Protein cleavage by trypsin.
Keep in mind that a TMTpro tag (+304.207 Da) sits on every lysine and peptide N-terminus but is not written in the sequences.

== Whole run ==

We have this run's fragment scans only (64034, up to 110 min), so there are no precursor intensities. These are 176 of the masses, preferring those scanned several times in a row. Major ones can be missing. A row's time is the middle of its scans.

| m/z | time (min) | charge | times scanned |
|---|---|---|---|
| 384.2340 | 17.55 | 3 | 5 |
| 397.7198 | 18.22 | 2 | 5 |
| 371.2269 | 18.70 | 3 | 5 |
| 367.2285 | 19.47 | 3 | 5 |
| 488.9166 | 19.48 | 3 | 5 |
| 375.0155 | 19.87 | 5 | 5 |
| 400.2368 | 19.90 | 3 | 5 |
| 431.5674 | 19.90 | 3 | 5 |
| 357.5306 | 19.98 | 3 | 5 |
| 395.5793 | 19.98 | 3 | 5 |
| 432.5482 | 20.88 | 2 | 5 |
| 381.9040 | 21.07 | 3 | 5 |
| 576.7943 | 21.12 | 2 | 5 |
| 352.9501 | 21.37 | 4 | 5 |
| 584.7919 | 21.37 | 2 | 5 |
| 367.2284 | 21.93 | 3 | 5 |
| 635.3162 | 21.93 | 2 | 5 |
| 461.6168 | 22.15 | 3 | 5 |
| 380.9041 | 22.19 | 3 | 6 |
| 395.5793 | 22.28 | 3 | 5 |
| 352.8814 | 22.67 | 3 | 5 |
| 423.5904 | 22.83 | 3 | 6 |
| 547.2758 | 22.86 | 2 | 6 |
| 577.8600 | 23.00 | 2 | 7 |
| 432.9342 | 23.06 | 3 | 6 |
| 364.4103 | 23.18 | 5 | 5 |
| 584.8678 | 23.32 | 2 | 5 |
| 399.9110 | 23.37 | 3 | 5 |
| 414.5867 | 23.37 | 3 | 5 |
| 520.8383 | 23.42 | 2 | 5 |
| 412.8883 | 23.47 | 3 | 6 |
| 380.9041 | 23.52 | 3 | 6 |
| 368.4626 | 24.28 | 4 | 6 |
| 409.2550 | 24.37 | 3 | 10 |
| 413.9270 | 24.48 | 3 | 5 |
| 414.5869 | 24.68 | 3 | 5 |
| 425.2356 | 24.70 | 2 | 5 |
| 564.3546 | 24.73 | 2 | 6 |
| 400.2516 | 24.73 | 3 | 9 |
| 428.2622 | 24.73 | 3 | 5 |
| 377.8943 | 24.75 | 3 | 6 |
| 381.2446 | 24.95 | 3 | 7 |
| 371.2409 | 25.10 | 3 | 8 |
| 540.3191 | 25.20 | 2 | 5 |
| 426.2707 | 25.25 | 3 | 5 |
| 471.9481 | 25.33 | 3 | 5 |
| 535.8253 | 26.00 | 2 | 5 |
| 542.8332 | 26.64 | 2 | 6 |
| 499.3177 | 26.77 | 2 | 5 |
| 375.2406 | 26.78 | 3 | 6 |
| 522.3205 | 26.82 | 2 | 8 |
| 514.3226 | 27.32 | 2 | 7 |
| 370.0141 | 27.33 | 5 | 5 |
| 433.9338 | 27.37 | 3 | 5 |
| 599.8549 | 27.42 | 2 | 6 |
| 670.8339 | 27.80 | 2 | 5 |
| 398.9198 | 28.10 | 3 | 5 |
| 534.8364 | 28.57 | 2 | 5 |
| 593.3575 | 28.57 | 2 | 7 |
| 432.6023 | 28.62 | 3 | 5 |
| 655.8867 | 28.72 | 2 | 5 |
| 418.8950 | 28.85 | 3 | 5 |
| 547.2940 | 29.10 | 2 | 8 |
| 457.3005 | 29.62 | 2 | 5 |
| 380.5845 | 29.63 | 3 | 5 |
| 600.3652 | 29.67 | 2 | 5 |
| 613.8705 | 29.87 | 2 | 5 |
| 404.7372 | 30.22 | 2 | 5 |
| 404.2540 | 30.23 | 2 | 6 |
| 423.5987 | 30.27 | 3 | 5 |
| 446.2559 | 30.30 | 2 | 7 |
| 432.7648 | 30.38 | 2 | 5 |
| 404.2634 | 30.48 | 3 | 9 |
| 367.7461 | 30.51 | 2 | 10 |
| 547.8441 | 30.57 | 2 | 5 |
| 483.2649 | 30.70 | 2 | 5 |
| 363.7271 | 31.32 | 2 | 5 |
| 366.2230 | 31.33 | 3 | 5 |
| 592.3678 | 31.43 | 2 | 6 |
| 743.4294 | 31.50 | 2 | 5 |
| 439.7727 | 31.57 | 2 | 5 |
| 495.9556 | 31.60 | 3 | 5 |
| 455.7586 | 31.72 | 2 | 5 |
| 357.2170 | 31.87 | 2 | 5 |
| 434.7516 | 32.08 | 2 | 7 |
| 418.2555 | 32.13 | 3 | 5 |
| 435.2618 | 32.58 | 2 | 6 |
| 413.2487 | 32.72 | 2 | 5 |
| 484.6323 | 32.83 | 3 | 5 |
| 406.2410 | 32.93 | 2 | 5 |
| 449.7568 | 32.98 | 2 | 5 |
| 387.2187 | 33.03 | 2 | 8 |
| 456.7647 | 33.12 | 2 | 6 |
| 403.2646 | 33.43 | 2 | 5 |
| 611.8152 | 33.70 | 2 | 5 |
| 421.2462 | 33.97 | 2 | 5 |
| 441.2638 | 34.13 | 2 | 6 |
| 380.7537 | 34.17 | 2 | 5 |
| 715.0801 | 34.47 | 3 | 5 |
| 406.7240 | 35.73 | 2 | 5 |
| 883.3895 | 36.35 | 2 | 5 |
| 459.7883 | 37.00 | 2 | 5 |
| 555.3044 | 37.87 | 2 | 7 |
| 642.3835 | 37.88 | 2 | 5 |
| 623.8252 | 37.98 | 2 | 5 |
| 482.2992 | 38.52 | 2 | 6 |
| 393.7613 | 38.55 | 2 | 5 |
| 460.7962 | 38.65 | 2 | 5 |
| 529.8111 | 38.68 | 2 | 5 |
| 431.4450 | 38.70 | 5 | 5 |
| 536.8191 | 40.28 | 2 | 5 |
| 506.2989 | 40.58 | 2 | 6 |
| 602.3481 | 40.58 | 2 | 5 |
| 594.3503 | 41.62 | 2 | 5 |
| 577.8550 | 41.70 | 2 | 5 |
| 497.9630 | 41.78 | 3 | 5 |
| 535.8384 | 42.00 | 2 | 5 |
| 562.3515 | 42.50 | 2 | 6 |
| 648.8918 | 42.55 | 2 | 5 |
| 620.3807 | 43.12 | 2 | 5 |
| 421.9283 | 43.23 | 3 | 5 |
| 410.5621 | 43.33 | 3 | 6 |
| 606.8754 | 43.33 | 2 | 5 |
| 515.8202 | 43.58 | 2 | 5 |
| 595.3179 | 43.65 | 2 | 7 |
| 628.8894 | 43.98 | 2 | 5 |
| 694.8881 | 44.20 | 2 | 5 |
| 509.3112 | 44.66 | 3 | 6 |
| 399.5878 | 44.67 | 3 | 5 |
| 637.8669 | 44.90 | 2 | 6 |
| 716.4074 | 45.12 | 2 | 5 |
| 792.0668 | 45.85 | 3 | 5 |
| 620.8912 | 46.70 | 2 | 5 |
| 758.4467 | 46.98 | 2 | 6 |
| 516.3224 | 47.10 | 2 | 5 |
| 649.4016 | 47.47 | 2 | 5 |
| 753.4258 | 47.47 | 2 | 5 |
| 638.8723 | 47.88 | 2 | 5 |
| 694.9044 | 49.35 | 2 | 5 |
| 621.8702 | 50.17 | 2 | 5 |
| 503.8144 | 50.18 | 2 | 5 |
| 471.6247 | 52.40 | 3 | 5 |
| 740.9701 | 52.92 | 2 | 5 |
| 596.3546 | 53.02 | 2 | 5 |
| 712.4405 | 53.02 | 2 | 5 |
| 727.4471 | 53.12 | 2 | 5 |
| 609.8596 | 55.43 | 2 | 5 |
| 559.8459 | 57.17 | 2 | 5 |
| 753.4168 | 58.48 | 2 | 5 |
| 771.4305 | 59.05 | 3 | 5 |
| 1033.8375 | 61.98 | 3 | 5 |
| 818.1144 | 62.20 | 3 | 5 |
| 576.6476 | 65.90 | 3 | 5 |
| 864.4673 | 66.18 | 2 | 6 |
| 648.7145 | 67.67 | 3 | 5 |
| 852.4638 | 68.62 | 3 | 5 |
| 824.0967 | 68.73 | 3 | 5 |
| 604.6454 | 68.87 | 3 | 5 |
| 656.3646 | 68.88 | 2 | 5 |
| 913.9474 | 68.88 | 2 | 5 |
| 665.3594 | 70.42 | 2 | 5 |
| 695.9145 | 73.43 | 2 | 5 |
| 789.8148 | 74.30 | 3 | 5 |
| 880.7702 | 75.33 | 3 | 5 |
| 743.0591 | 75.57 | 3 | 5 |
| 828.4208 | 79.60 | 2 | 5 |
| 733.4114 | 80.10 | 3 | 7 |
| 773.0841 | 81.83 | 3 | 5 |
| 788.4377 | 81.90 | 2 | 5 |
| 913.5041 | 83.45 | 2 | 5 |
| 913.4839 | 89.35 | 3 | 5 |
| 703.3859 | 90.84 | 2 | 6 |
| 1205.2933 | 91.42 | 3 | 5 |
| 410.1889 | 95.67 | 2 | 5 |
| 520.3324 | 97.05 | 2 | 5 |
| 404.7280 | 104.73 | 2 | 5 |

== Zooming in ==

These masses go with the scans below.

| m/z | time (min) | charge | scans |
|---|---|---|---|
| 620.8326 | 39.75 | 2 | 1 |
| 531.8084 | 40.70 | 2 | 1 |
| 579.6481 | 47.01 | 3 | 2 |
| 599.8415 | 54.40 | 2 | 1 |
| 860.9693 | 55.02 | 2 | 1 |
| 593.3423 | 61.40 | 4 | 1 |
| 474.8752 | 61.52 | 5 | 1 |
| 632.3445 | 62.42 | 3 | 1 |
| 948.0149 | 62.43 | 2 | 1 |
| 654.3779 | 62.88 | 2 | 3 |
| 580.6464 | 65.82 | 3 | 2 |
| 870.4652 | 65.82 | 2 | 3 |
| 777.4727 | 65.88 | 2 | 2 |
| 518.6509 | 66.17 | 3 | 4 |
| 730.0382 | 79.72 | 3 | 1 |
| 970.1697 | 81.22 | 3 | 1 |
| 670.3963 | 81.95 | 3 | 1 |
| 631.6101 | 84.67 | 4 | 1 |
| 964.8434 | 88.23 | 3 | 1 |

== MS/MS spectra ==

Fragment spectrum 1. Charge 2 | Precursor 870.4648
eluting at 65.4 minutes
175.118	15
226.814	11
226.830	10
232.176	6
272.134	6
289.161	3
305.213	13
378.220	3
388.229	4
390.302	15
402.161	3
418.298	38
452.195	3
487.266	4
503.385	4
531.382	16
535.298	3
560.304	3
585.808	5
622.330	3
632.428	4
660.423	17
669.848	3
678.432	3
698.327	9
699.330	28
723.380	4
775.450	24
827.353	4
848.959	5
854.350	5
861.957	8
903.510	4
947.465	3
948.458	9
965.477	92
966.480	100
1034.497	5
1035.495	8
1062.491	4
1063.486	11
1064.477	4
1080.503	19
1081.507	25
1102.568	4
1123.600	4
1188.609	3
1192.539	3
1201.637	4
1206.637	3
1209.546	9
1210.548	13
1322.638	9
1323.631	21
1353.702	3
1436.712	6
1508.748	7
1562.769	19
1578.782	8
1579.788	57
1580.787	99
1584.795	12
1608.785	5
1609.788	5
Suggested sequence: LLEN[Deamidated]GANTSFVNR
Probability correct: 99%
Also possible: none
Annotated peaks:
* 175.118 = y1
* 272.134 = y2-NH3
* 289.161 = y2
* 305.213 = intact tag
* 388.229 = y3
* 390.302 = a1
* 418.298 = b1
* 503.385 = a2
* 531.382 = b2
* 535.298 = y4
* 622.330 = y5
* 632.428 = a3
* 660.423 = b3
* 723.380 = y6
* 775.450 = b4
* 861.957 = p-NH3^2
* 903.510 = b6
* 947.465 = y9-H2O
* 948.458 = y9-NH3
* 965.477 = y9
* 966.480 = y9+i
* 1062.491 = y10-H2O
* 1063.486 = y10-NH3
* 1080.503 = y10
* 1081.507 = y10+i
* 1188.609 = b9-NH3
* 1209.546 = y11
* 1210.548 = y11+i
* 1322.638 = y12

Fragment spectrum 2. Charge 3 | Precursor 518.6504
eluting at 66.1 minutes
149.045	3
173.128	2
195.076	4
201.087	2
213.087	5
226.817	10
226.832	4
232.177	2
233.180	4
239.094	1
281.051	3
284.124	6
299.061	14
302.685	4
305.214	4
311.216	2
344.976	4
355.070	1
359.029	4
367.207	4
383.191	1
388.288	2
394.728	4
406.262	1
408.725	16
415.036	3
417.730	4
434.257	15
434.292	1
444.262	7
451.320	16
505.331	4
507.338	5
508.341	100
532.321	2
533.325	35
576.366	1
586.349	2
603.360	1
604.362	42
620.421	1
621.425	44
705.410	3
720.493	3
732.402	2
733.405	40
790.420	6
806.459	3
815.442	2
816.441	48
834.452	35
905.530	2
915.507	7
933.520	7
Suggested sequence: EVAETVLGK
Probability correct: 99%
Also possible: none
Annotated peaks:
* 201.087 = internal-AE
* 305.214 = intact tag
* 311.216 = y3^2
* 406.262 = a1
* 434.257 = b1
* 434.292 = y1-NH3
* 451.320 = y1
* 505.331 = a2
* 508.341 = y2
* 533.325 = b2
* 576.366 = a3
* 586.349 = b3-H2O
* 604.362 = b3
* 621.425 = y3
* 705.410 = a4
* 720.493 = y4
* 733.405 = b4
* 806.459 = a5
* 816.441 = b5-H2O
* 834.452 = b5
* 905.530 = a6
* 915.507 = b6-H2O
* 933.520 = b6

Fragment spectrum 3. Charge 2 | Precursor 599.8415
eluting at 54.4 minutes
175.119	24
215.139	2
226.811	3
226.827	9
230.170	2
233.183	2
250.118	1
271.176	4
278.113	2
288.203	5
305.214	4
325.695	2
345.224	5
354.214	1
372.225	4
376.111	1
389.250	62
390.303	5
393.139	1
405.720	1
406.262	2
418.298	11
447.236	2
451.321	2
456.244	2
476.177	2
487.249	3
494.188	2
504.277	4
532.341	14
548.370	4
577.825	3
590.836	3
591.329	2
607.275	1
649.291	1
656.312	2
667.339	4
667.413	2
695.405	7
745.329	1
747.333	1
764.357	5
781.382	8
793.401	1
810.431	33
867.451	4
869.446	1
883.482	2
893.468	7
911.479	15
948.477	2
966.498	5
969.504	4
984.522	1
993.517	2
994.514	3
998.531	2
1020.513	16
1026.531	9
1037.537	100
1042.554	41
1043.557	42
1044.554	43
Suggested sequence: LNYDTIR
Probability correct: 50%
Also possible: INYDTIR, 50%
Leucine and isoleucine cannot be told apart here.
Annotated peaks under the best match:
* 175.119 = y1
* 271.176 = y2-NH3
* 288.203 = y2
* 305.214 = intact tag
* 372.225 = y3-NH3
* 389.250 = y3
* 390.303 = a1
* 393.139 = internal-NYD
* 418.298 = b1
* 487.249 = y4-NH3
* 494.188 = internal-NYDT
* 504.277 = y4
* 532.341 = b2
* 590.836 = p-H2O^2
* 591.329 = p-NH3^2
* 667.339 = y5
* 667.413 = a3
* 695.405 = b3
* 764.357 = y6-NH3
* 781.382 = y6
* 793.401 = b4-NH3
* 810.431 = b4
* 883.482 = a5
* 893.468 = b5-H2O
* 911.479 = b5

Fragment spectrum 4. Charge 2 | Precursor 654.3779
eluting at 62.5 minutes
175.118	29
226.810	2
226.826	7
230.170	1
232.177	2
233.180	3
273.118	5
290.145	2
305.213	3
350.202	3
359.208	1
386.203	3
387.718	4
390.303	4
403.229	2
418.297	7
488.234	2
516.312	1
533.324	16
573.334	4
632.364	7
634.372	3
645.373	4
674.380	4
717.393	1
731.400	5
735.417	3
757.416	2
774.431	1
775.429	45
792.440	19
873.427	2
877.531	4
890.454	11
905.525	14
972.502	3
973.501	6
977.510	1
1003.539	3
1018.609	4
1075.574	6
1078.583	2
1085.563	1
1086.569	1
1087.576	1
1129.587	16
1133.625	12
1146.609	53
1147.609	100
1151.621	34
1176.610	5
Suggested sequence: LDTTGLIDR
Probability correct: 99%
Also possible: none
Annotated peaks:
* 175.118 = y1
* 273.118 = y2-NH3
* 290.145 = y2
* 305.213 = intact tag
* 386.203 = y3-NH3
* 390.303 = a1
* 403.229 = y3
* 418.297 = b1
* 516.312 = y4
* 533.324 = b2
* 573.334 = y5
* 634.372 = b3
* 645.373 = p-H2O^2
* 674.380 = y6
* 735.417 = b4
* 757.416 = y7-H2O
* 774.431 = b5-H2O
* 775.429 = y7
* 792.440 = b5
* 873.427 = y8-NH3
* 877.531 = a6
* 890.454 = y8
* 905.525 = b6
* 1018.609 = b7
* 1133.625 = b8

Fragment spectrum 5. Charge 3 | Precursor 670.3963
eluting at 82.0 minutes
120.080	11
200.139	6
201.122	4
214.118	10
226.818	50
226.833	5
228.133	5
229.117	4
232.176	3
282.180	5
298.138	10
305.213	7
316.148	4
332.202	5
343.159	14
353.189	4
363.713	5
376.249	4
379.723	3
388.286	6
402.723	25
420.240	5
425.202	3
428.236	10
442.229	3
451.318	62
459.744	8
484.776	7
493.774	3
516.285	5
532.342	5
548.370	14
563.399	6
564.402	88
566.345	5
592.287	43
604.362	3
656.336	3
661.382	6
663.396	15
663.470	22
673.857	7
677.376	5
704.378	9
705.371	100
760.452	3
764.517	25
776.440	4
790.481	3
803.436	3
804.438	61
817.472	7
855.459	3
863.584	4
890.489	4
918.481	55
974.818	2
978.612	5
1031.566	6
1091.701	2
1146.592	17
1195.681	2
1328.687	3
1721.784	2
Suggested sequence: DGDIVNIDVTVIK
Probability correct: 99%
Also possible: none
Annotated peaks:
* 200.139 = internal-NI-CO
* 201.122 = internal-VT
* 214.118 = internal-VN
* 228.133 = internal-NI
* 229.117 = internal-DI
* 298.138 = internal-DVT-H2O
* 305.213 = intact tag
* 316.148 = internal-DVT
* 343.159 = internal-NID
* 420.240 = b1
* 442.229 = internal-DIVN
* 451.318 = y1
* 564.402 = y2
* 592.287 = b3
* 663.470 = y3
* 677.376 = a4
* 705.371 = b4
* 764.517 = y4
* 776.440 = a5
* 804.438 = b5
* 863.584 = y5
* 890.489 = a6
* 918.481 = b6
* 978.612 = y6
* 1031.566 = b7
* 1091.701 = y7
* 1146.592 = b8
* 1328.687 = b10-H2O

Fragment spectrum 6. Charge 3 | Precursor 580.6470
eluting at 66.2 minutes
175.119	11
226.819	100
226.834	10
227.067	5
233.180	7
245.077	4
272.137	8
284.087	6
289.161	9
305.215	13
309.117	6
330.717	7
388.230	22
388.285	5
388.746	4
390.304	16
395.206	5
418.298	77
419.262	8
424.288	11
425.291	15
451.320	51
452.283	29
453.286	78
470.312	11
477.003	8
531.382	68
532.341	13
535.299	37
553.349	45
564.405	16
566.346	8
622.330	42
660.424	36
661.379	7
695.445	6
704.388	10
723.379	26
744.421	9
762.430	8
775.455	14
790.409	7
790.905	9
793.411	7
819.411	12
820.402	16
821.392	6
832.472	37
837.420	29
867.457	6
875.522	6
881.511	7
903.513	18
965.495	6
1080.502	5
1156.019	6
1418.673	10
The same neutral mass as scan 1, at another charge. Shared peaks include that scan's b6, y1, y2, y3, y4, y5, y6 and y10.
Suggested sequence: LLEN[Deamidated]GANTSFVNR
Probability correct: 99%
Also possible: none
Annotated peaks:
* 175.119 = y1
* 227.067 = internal-EN[Deamidated]-H2O
* 245.077 = internal-EN[Deamidated]
* 272.137 = y2-NH3
* 289.161 = y2
* 305.215 = intact tag
* 388.230 = y3
* 390.304 = a1
* 418.298 = b1
* 531.382 = b2
* 535.299 = y4
* 622.330 = y5
* 660.424 = b3
* 723.379 = y6
* 775.455 = b4
* 819.411 = y7-H2O
* 820.402 = y7-NH3
* 832.472 = b5
* 837.420 = y7
* 903.513 = b6
* 1080.502 = y10

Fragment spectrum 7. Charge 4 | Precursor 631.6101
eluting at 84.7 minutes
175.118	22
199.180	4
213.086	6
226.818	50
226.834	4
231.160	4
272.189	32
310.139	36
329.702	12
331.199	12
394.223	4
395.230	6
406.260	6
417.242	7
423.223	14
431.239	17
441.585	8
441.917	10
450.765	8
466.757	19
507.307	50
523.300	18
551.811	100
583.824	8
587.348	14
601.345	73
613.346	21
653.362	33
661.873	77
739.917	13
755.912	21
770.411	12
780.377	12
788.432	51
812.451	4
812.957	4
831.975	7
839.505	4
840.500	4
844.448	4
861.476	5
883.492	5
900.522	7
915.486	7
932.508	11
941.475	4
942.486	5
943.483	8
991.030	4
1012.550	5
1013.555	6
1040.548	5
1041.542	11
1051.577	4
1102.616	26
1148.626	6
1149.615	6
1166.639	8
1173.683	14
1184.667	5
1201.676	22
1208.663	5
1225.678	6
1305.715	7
Suggested sequence: RAEAEALGVPPDLIEDVLRR
Probability correct: 99%
Also possible: none
Annotated peaks:
* 175.118 = y1
* 213.086 = internal-PD
* 231.160 = b1^2
* 272.189 = y4^2
* 310.139 = internal-PPD
* 329.702 = y5^2
* 331.199 = b3^2
* 394.223 = y6^2
* 423.223 = internal-PPDL
* 431.239 = b5^2
* 441.585 = y11^3
* 441.917 = y11^3+i
* 450.765 = y7^2
* 466.757 = b6^2
* 507.307 = y8^2
* 523.300 = b7^2
* 551.811 = b8^2
* 601.345 = b9^2
* 613.346 = y10^2
* 653.362 = y11-NH3^2
* 661.873 = y11^2
* 739.917 = y13^2
* 755.912 = b12^2
* 770.411 = y6-NH3
* 812.451 = b13^2
* 812.957 = b13^2+i
* 831.975 = y15^2
* 844.448 = b5-NH3
* 861.476 = b5
* 883.492 = y7-NH3
* 900.522 = y7
* 915.486 = b6-NH3
* 932.508 = b6
* 991.030 = b16^2
* 1102.616 = b8
* 1166.639 = b19-NH3^2
* 1173.683 = a9
* 1201.676 = b9
* 1208.663 = y10-NH3
* 1225.678 = y10
* 1305.715 = y11-NH3

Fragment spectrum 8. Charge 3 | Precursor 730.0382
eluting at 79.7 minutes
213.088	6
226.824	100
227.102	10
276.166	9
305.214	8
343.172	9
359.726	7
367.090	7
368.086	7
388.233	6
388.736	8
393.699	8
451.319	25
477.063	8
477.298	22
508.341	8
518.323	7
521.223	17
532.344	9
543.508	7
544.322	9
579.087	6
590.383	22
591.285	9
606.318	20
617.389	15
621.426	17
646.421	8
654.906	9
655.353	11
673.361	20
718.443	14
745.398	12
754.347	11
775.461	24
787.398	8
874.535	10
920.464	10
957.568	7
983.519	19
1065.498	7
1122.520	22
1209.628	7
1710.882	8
Suggested sequence: TALQGVQGM[Oxidation]LDYWETR
Probability correct: 99%
Also possible: none
Annotated peaks:
* 276.166 = y2
* 305.214 = intact tag
* 477.298 = b2
* 590.383 = b3
* 591.285 = y4
* 718.443 = b4
* 754.347 = y5
* 775.461 = b5
* 874.535 = b6
* 1065.498 = y8-CH4SO
* 1122.520 = y9-CH4SO

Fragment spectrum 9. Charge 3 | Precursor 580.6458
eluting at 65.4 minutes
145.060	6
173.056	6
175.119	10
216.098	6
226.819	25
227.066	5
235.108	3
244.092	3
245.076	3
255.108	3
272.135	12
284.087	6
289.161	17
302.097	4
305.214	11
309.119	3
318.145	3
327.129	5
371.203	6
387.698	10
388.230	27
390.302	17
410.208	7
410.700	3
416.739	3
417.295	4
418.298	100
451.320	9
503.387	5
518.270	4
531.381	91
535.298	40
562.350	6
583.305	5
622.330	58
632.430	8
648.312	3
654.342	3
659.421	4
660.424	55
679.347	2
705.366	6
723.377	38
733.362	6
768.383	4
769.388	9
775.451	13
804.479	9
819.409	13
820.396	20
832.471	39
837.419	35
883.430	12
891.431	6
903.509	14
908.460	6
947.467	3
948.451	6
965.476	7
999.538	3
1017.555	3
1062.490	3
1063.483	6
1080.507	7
The same neutral mass as scan 1, at another charge and at about the same time. The peaks in common include that scan's y1, y2, y3, y4, y5, y6, y9 and y10.
Suggested sequence: LLEN[Deamidated]GANTSFVNR
Probability correct: 99%
Also possible: none
Annotated peaks:
* 145.060 = internal-N[Deamidated]G-CO
* 173.056 = internal-N[Deamidated]G
* 175.119 = y1
* 216.098 = internal-NT
* 227.066 = internal-EN[Deamidated]-H2O
* 235.108 = internal-SF
* 244.092 = internal-N[Deamidated]GA
* 245.076 = internal-EN[Deamidated]
* 272.135 = y2-NH3
* 284.087 = internal-EN[Deamidated]G-H2O
* 289.161 = y2
* 302.097 = internal-EN[Deamidated]G
* 305.214 = intact tag
* 371.203 = y3-NH3
* 388.230 = y3
* 390.302 = a1
* 410.208 = y7-H2O^2
* 410.700 = y7-NH3^2
* 418.298 = b1
* 503.387 = a2
* 518.270 = y4-NH3
* 531.381 = b2
* 535.298 = y4
* 622.330 = y5
* 632.430 = a3
* 660.424 = b3
* 705.366 = y6-H2O
* 723.377 = y6
* 775.451 = b4
* 804.479 = a5
* 819.409 = y7-H2O
* 820.396 = y7-NH3
* 832.471 = b5
* 837.419 = y7
* 891.431 = y8-NH3
* 903.509 = b6
* 908.460 = y8
* 947.467 = y9-H2O
* 948.451 = y9-NH3
* 965.476 = y9
* 999.538 = b7-H2O
* 1017.555 = b7
* 1062.490 = y10-H2O
* 1063.483 = y10-NH3
* 1080.507 = y10

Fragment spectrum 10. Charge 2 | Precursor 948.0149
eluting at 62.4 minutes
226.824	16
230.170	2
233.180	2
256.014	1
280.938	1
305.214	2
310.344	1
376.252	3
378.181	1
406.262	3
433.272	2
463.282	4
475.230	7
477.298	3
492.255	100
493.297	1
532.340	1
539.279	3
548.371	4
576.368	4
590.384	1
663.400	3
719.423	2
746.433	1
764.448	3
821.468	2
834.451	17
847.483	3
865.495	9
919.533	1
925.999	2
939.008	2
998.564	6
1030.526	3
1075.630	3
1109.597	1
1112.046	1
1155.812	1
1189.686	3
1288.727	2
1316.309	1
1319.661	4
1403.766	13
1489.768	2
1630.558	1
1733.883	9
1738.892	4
Suggested sequence: TGISTTPINVDPGYR
Probability correct: 99%
Also possible: none
Annotated peaks:
* 305.214 = intact tag
* 378.181 = y3-NH3
* 406.262 = b1
* 463.282 = b2
* 475.230 = y4-NH3
* 492.255 = y4
* 539.279 = internal-PINVD
* 548.371 = a3
* 576.368 = b3
* 663.400 = b4
* 746.433 = b5-H2O
* 764.448 = b5
* 847.483 = b6-H2O
* 865.495 = b6
* 939.008 = p-H2O^2
* 1030.526 = y9
* 1075.630 = b8
* 1189.686 = b9
* 1288.727 = b10
* 1319.661 = y12
* 1403.766 = b11
* 1489.768 = y14

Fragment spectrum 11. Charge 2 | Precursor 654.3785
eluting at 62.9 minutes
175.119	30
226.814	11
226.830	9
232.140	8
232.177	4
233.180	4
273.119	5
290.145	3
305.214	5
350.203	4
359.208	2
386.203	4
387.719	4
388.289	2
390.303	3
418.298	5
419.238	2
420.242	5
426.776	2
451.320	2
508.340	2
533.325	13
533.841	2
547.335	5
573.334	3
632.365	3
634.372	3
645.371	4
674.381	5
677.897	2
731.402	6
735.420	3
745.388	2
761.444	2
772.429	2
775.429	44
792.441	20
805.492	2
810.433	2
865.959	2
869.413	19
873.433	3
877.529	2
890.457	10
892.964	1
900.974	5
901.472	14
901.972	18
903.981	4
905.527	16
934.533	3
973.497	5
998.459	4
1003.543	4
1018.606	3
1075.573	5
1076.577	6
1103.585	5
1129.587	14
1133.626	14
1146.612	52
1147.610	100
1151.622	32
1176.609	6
Same precursor as scan 4 and at about the same time. The peaks in common include that scan's b7, b8, y1, y2, y5, y6, y7 and y8.
Suggested sequence: LDTTGLIDR
Probability correct: 99%
Also possible: none
Annotated peaks:
* 175.119 = y1
* 273.119 = y2-NH3
* 290.145 = y2
* 305.214 = intact tag
* 386.203 = y3-NH3
* 390.303 = a1
* 418.298 = b1
* 533.325 = b2
* 573.334 = y5
* 634.372 = b3
* 645.371 = p-H2O^2
* 674.381 = y6
* 735.420 = b4
* 775.429 = y7
* 792.441 = b5
* 873.433 = y8-NH3
* 877.529 = a6
* 890.457 = y8
* 905.527 = b6
* 1018.606 = b7
* 1133.626 = b8

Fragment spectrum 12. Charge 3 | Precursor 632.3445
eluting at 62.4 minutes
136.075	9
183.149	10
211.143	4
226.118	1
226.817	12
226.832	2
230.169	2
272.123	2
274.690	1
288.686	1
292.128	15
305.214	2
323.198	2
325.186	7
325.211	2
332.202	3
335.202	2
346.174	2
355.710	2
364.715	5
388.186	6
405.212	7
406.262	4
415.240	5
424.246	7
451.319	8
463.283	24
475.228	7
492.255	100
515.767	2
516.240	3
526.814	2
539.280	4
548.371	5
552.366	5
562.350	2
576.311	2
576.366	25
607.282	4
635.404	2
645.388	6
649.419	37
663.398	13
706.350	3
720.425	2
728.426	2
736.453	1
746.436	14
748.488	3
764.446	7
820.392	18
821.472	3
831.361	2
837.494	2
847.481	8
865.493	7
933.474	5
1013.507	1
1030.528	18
Same neutral mass as scan 10, at another charge and at about the same time. Recurring here: scan 10's b1, b2, b3, b4, b5, b6, y4 and y9.
Suggested sequence: TGISTTPINVDPGYR
Probability correct: 99%
Also possible: none
Annotated peaks:
* 136.075 = Y immonium
* 183.149 = internal-PI-CO
* 211.143 = internal-PI
* 305.214 = intact tag
* 325.186 = internal-PIN
* 406.262 = b1
* 463.283 = b2
* 475.228 = y4-NH3
* 492.255 = y4
* 515.767 = y9^2
* 539.280 = internal-PINVD
* 548.371 = a3
* 576.366 = b3
* 607.282 = y5
* 635.404 = a4
* 645.388 = b4-H2O
* 663.398 = b4
* 706.350 = y6
* 736.453 = a5
* 746.436 = b5-H2O
* 764.446 = b5
* 820.392 = y7
* 837.494 = a6
* 847.481 = b6-H2O
* 865.493 = b6
* 933.474 = y8
* 1013.507 = y9-NH3
* 1030.528 = y9

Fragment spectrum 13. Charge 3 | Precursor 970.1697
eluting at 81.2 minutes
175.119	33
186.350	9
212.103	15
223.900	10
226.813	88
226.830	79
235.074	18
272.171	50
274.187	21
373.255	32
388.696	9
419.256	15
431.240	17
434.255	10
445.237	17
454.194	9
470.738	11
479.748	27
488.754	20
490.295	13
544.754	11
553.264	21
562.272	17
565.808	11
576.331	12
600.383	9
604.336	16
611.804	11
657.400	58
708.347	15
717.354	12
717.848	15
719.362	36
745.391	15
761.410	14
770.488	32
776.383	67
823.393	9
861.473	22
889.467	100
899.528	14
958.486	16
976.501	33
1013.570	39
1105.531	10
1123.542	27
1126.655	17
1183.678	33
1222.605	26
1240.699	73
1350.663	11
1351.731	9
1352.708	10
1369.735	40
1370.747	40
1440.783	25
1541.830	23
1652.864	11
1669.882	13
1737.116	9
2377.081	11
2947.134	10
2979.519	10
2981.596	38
Suggested sequence: NANDGISM[Oxidation]IQTAEGGLNEVGNIIVR with an M+3 precursor
Probability correct: 75%
Also possible: NANDGISM[Oxidation]IQ[Deamidated]TAEGGLNEVGNIIVR with an M+2 precursor, 15%
The extra dalton could be deamidation or an isotope peak.
Annotated peaks under the best match:
* 175.119 = y1
* 235.074 = internal-SM[Oxidation]
* 274.187 = y2
* 419.256 = b1
* 490.295 = b2
* 604.336 = b3
* 719.362 = b4
* 770.488 = y7
* 776.383 = b5
* 861.473 = a6
* 889.467 = b6
* 899.528 = y8
* 958.486 = b7-H2O
* 976.501 = b7
* 1013.570 = y9
* 1105.531 = b8-H2O
* 1123.542 = b8
* 1126.655 = y10
* 1183.678 = y11
* 1240.699 = y12
* 1351.731 = y13-H2O
* 1352.708 = y13-NH3
* 1369.735 = y13
* 1370.747 = y13+i
* 1440.783 = y14
* 1541.830 = y15
* 1652.864 = y16-NH3
* 1669.882 = y16

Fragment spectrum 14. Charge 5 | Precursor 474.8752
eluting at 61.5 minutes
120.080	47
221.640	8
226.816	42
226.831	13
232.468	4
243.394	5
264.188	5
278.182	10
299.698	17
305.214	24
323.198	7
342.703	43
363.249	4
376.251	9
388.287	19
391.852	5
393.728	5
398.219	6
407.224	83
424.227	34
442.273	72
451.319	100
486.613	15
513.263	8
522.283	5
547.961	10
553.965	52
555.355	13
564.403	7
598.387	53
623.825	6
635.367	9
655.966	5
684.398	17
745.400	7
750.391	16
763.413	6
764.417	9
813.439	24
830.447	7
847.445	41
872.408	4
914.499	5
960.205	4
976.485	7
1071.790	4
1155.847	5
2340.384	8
Suggested sequence: HIEEPDKSDIFK
Probability correct: 99%
Also possible: none
Annotated peaks:
* 120.080 = F immonium
* 221.640 = b1^2
* 278.182 = b2^2
* 299.698 = y2^2
* 305.214 = intact tag
* 342.703 = b3^2
* 398.219 = b4-H2O^2
* 407.224 = b4^2
* 442.273 = b1
* 451.319 = y1
* 486.613 = b7^3
* 513.263 = b6^2
* 553.965 = b9^3
* 555.355 = b2
* 598.387 = y2
* 635.367 = internal-DKS
* 684.398 = b3
* 750.391 = internal-DKSD
* 764.417 = b8-NH3^2
* 813.439 = b4
* 830.447 = b9^2
* 847.445 = internal-PDKSD

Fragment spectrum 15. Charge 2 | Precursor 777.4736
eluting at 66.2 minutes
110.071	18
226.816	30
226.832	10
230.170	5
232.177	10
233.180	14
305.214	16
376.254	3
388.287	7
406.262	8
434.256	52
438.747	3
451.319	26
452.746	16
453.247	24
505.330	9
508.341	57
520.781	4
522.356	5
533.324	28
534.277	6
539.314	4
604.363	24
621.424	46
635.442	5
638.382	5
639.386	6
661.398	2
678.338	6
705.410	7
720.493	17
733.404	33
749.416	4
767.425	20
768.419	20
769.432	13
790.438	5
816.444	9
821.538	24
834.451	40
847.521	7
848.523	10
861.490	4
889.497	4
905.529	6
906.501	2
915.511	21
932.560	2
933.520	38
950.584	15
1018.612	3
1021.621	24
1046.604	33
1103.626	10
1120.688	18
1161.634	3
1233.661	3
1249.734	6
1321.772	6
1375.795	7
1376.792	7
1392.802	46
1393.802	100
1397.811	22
Same neutral mass as scan 2, at another charge and at about the same time. Shared peaks include scan 2's b3, b4, b5, b6, y1, y2, y3 and y4.
Suggested sequence: EVAETVLGK
Probability correct: 99%
Also possible: none
Annotated peaks:
* 305.214 = intact tag
* 406.262 = a1
* 434.256 = b1
* 451.319 = y1
* 505.330 = a2
* 508.341 = y2
* 533.324 = b2
* 604.363 = b3
* 621.424 = y3
* 705.410 = a4
* 720.493 = y4
* 733.404 = b4
* 816.444 = b5-H2O
* 821.538 = y5
* 834.451 = b5
* 905.529 = a6
* 915.511 = b6-H2O
* 933.520 = b6
* 950.584 = y6
* 1018.612 = a7
* 1021.621 = y7
* 1046.604 = b7
* 1103.626 = b8
* 1120.688 = y8
Further peaks fit a co-eluting peptide: AYVEHYIQGDPDLAK, 3+, precursor 776.42. Ions: y2 522.356, b2 539.314, y3 635.442, b3 638.382, b4 767.425, y5 847.521

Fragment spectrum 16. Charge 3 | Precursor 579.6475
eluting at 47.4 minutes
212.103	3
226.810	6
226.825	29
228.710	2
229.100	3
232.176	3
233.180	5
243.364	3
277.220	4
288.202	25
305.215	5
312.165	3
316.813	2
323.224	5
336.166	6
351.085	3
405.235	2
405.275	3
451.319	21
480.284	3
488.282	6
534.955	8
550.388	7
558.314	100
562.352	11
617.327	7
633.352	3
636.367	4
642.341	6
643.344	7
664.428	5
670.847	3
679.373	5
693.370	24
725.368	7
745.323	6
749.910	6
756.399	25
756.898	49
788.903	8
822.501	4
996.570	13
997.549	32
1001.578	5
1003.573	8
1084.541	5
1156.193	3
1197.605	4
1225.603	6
Suggested sequence: M[Oxidation]ALGGVRDEAEIR
Probability correct: 90%
Also possible: none
Annotated peaks:
* 288.202 = y2
* 305.215 = intact tag
* 488.282 = y4
* 558.314 = p-CH4SO^3
* 617.327 = y5
* 636.367 = b3
* 643.344 = y12^2
* 725.368 = b11^2
* 1084.541 = y10-NH3

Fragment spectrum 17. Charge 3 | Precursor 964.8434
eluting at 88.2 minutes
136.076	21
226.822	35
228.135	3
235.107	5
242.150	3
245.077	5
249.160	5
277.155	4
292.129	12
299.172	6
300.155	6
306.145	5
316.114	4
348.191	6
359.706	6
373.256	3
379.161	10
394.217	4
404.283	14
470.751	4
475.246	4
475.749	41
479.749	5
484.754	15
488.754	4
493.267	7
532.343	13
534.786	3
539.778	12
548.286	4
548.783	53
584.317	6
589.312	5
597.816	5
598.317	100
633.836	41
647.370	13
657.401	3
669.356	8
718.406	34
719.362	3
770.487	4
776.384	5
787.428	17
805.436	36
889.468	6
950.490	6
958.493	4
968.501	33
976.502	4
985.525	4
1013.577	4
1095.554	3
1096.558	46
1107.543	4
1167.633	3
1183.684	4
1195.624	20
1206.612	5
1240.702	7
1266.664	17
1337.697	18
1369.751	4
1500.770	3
Suggested sequence: NANDGISMIQTAEGGLNEVGNIIVR with an M+3 precursor
Probability correct: 80%
Also possible: NANDGISM[Oxidation]VQTAEGGLNEIGNIVVR with an M+1 precursor, 5%
More than one sequence is compatible with the scan.
Annotated peaks under the best match:
* 719.362 = b4
* 770.487 = y7
* 776.384 = b5
* 889.468 = b6
* 958.493 = b7-H2O
* 976.502 = b7
* 1013.577 = y9
* 1107.543 = b8
* 1183.684 = y11
* 1240.702 = y12
* 1369.751 = y13

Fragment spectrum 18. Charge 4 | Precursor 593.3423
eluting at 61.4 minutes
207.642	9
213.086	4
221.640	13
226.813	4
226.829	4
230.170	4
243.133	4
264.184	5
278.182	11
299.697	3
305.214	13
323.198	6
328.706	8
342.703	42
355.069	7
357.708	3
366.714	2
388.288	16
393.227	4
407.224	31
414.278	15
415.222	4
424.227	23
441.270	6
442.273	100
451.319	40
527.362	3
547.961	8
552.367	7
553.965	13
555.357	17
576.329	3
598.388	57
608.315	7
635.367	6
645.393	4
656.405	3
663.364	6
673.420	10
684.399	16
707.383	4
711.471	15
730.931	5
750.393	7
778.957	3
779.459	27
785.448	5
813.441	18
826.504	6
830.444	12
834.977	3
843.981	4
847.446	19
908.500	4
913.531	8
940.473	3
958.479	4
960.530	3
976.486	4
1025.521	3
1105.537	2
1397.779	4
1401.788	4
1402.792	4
The same neutral mass as scan 14, in a different charge state and at about the same time. Shared peaks include scan 14's b3^2, b4, b4^2, b9^2, b9^3, y1, y2 and y2^2.
Suggested sequence: HIEEPDKSDIFK
Probability correct: 99%
Also possible: none
Annotated peaks:
* 213.086 = internal-PD
* 221.640 = b1^2
* 243.133 = internal-IE
* 278.182 = b2^2
* 299.697 = y2^2
* 305.214 = intact tag
* 342.703 = b3^2
* 407.224 = b4^2
* 414.278 = a1
* 442.273 = b1
* 451.319 = y1
* 527.362 = a2
* 553.965 = b9^3
* 555.357 = b2
* 598.388 = y2
* 635.367 = internal-DKS
* 656.405 = a3
* 673.420 = y6^2
* 684.399 = b3
* 711.471 = y3
* 730.931 = y7^2
* 750.393 = internal-DKSD
* 779.459 = y8^2
* 785.448 = a4
* 813.441 = b4
* 826.504 = y4
* 830.444 = b9^2
* 834.977 = y9-H2O^2
* 843.981 = y9^2
* 847.446 = internal-PDKSD
* 908.500 = y10^2
* 913.531 = y5
* 960.530 = internal-PDKSDI
* 1025.521 = b6

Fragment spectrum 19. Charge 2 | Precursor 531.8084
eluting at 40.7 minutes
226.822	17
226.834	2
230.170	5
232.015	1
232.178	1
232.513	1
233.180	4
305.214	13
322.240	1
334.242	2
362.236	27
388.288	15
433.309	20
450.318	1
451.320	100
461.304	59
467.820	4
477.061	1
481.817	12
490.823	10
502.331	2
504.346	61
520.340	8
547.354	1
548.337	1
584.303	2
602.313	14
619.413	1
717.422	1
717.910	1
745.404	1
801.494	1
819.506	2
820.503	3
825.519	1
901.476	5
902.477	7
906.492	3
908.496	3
Suggested sequence: unidentified

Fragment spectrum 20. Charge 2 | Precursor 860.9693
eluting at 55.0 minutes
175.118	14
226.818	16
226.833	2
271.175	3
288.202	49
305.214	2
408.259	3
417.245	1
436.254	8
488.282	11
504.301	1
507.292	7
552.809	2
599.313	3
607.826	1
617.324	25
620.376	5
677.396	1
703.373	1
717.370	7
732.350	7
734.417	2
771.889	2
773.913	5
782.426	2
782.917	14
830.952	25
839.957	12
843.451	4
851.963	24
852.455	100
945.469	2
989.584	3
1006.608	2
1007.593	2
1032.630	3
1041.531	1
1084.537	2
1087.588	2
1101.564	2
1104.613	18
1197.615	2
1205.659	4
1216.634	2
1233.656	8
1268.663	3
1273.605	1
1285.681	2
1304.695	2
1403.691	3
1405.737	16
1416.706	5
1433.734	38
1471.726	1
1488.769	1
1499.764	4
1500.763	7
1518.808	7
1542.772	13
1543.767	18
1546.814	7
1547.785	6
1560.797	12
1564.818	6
Against scan 16, the neutral mass is about 16.00 Da lighter. Recurring here: scan 16's y2, y4 and y5. Shifted by that mass, divided by the ion's charge: scan 16's b3 to 620.376, b11^2 to 717.370.
Suggested sequence: MALGGVRDEAEIR
Probability correct: 99%
Also possible: none
Annotated peaks:
* 175.118 = y1
* 271.175 = y2-NH3
* 288.202 = y2
* 305.214 = intact tag
* 408.259 = a1
* 417.245 = y3
* 436.254 = b1
* 488.282 = y4
* 507.292 = b2
* 552.809 = b8^2
* 599.313 = y5-H2O
* 607.826 = y11^2
* 617.324 = y5
* 620.376 = b3
* 677.396 = b4
* 717.370 = b11^2
* 732.350 = y6
* 734.417 = b5
* 773.913 = b12^2
* 851.963 = p-H2O^2
* 852.455 = p-NH3^2
* 989.584 = b7
* 1084.537 = y10-NH3
* 1087.588 = b8-NH3
* 1101.564 = y10
* 1104.613 = b8
* 1197.615 = y11-NH3
* 1205.659 = a9
* 1216.634 = b9-NH3
* 1233.656 = b9
* 1268.663 = y12-NH3
* 1285.681 = y12
* 1304.695 = b10
* 1405.737 = a11
* 1416.706 = b11-NH3
* 1433.734 = b11
* 1546.814 = b12

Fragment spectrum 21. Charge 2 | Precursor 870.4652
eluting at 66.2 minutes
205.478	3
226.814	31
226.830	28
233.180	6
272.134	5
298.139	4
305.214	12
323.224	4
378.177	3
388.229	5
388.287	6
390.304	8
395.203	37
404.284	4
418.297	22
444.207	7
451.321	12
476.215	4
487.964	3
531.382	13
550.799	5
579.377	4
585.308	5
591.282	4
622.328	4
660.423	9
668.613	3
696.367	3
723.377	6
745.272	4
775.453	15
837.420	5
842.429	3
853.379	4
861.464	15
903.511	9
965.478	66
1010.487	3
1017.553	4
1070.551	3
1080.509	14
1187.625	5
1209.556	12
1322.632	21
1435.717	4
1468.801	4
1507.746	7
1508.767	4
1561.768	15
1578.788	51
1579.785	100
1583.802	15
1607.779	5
Same neutral mass as scan 9, in a different charge state. Recurring here: scan 9's b6, b7, y3, y5, y6, y7, y9 and y10.
Suggested sequence: LLEN[Deamidated]GANTSFVNR
Probability correct: 99%
Also possible: none
Annotated peaks:
* 272.134 = y2-NH3
* 305.214 = intact tag
* 388.229 = y3
* 390.304 = a1
* 418.297 = b1
* 531.382 = b2
* 622.328 = y5
* 660.423 = b3
* 723.377 = y6
* 775.453 = b4
* 837.420 = y7
* 861.464 = p-H2O^2
* 903.511 = b6
* 965.478 = y9
* 1017.553 = b7
* 1080.509 = y10
* 1187.625 = b9-H2O
* 1209.556 = y11
* 1322.632 = y12

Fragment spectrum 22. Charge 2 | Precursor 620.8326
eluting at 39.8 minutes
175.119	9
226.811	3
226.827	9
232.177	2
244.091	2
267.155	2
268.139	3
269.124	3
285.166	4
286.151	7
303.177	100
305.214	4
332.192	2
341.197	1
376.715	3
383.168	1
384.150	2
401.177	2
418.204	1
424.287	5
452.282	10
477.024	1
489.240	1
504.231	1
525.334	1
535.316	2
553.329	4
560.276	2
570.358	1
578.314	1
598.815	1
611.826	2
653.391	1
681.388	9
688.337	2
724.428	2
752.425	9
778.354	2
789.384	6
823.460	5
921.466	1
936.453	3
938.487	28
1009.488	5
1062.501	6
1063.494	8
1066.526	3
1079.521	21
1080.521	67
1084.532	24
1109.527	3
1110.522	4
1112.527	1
Suggested sequence: FTQAADQR
Probability correct: 99%
Also possible: none
Annotated peaks:
* 175.119 = y1
* 244.091 = internal-DQ
* 285.166 = y2-H2O
* 286.151 = y2-NH3
* 303.177 = y2
* 305.214 = intact tag
* 401.177 = y3-NH3
* 418.204 = y3
* 424.287 = a1
* 452.282 = b1
* 489.240 = y4
* 525.334 = a2
* 535.316 = b2-H2O
* 553.329 = b2
* 560.276 = y5
* 611.826 = p-H2O^2
* 653.391 = a3
* 681.388 = b3
* 688.337 = y6
* 724.428 = a4
* 752.425 = b4
* 789.384 = y7
* 823.460 = b5
* 921.466 = b6-NH3
* 938.487 = b6

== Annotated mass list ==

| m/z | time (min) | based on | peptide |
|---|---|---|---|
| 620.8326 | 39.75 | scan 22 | FTQAADQR |
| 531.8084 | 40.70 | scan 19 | not assigned |
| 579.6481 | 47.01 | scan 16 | M[Oxidation]ALGGVRDEAEIR |
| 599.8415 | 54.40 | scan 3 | LNYDTIR (I or L uncertain) |
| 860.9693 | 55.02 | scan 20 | MALGGVRDEAEIR |
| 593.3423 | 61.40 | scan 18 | HIEEPDKSDIFK |
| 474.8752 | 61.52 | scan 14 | HIEEPDKSDIFK |
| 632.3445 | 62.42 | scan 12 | TGISTTPINVDPGYR |
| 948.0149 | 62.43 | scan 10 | TGISTTPINVDPGYR |
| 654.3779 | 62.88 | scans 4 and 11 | LDTTGLIDR |
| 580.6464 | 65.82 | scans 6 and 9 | LLEN[Deamidated]GANTSFVNR |
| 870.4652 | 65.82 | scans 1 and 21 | LLEN[Deamidated]GANTSFVNR |
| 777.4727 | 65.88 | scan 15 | EVAETVLGK |
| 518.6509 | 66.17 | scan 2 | EVAETVLGK |
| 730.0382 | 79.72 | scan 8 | TALQGVQGM[Oxidation]LDYWETR |
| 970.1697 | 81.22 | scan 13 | NANDGISM[Oxidation]IQTAEGGLNEVGNIIVR with an M+3 precursor (uncertain) |
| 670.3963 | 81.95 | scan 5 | DGDIVNIDVTVIK |
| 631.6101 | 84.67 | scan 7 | RAEAEALGVPPDLIEDVLRR |
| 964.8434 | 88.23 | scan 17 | NANDGISMIQTAEGGLNEVGNIIVR with an M+3 precursor (uncertain) |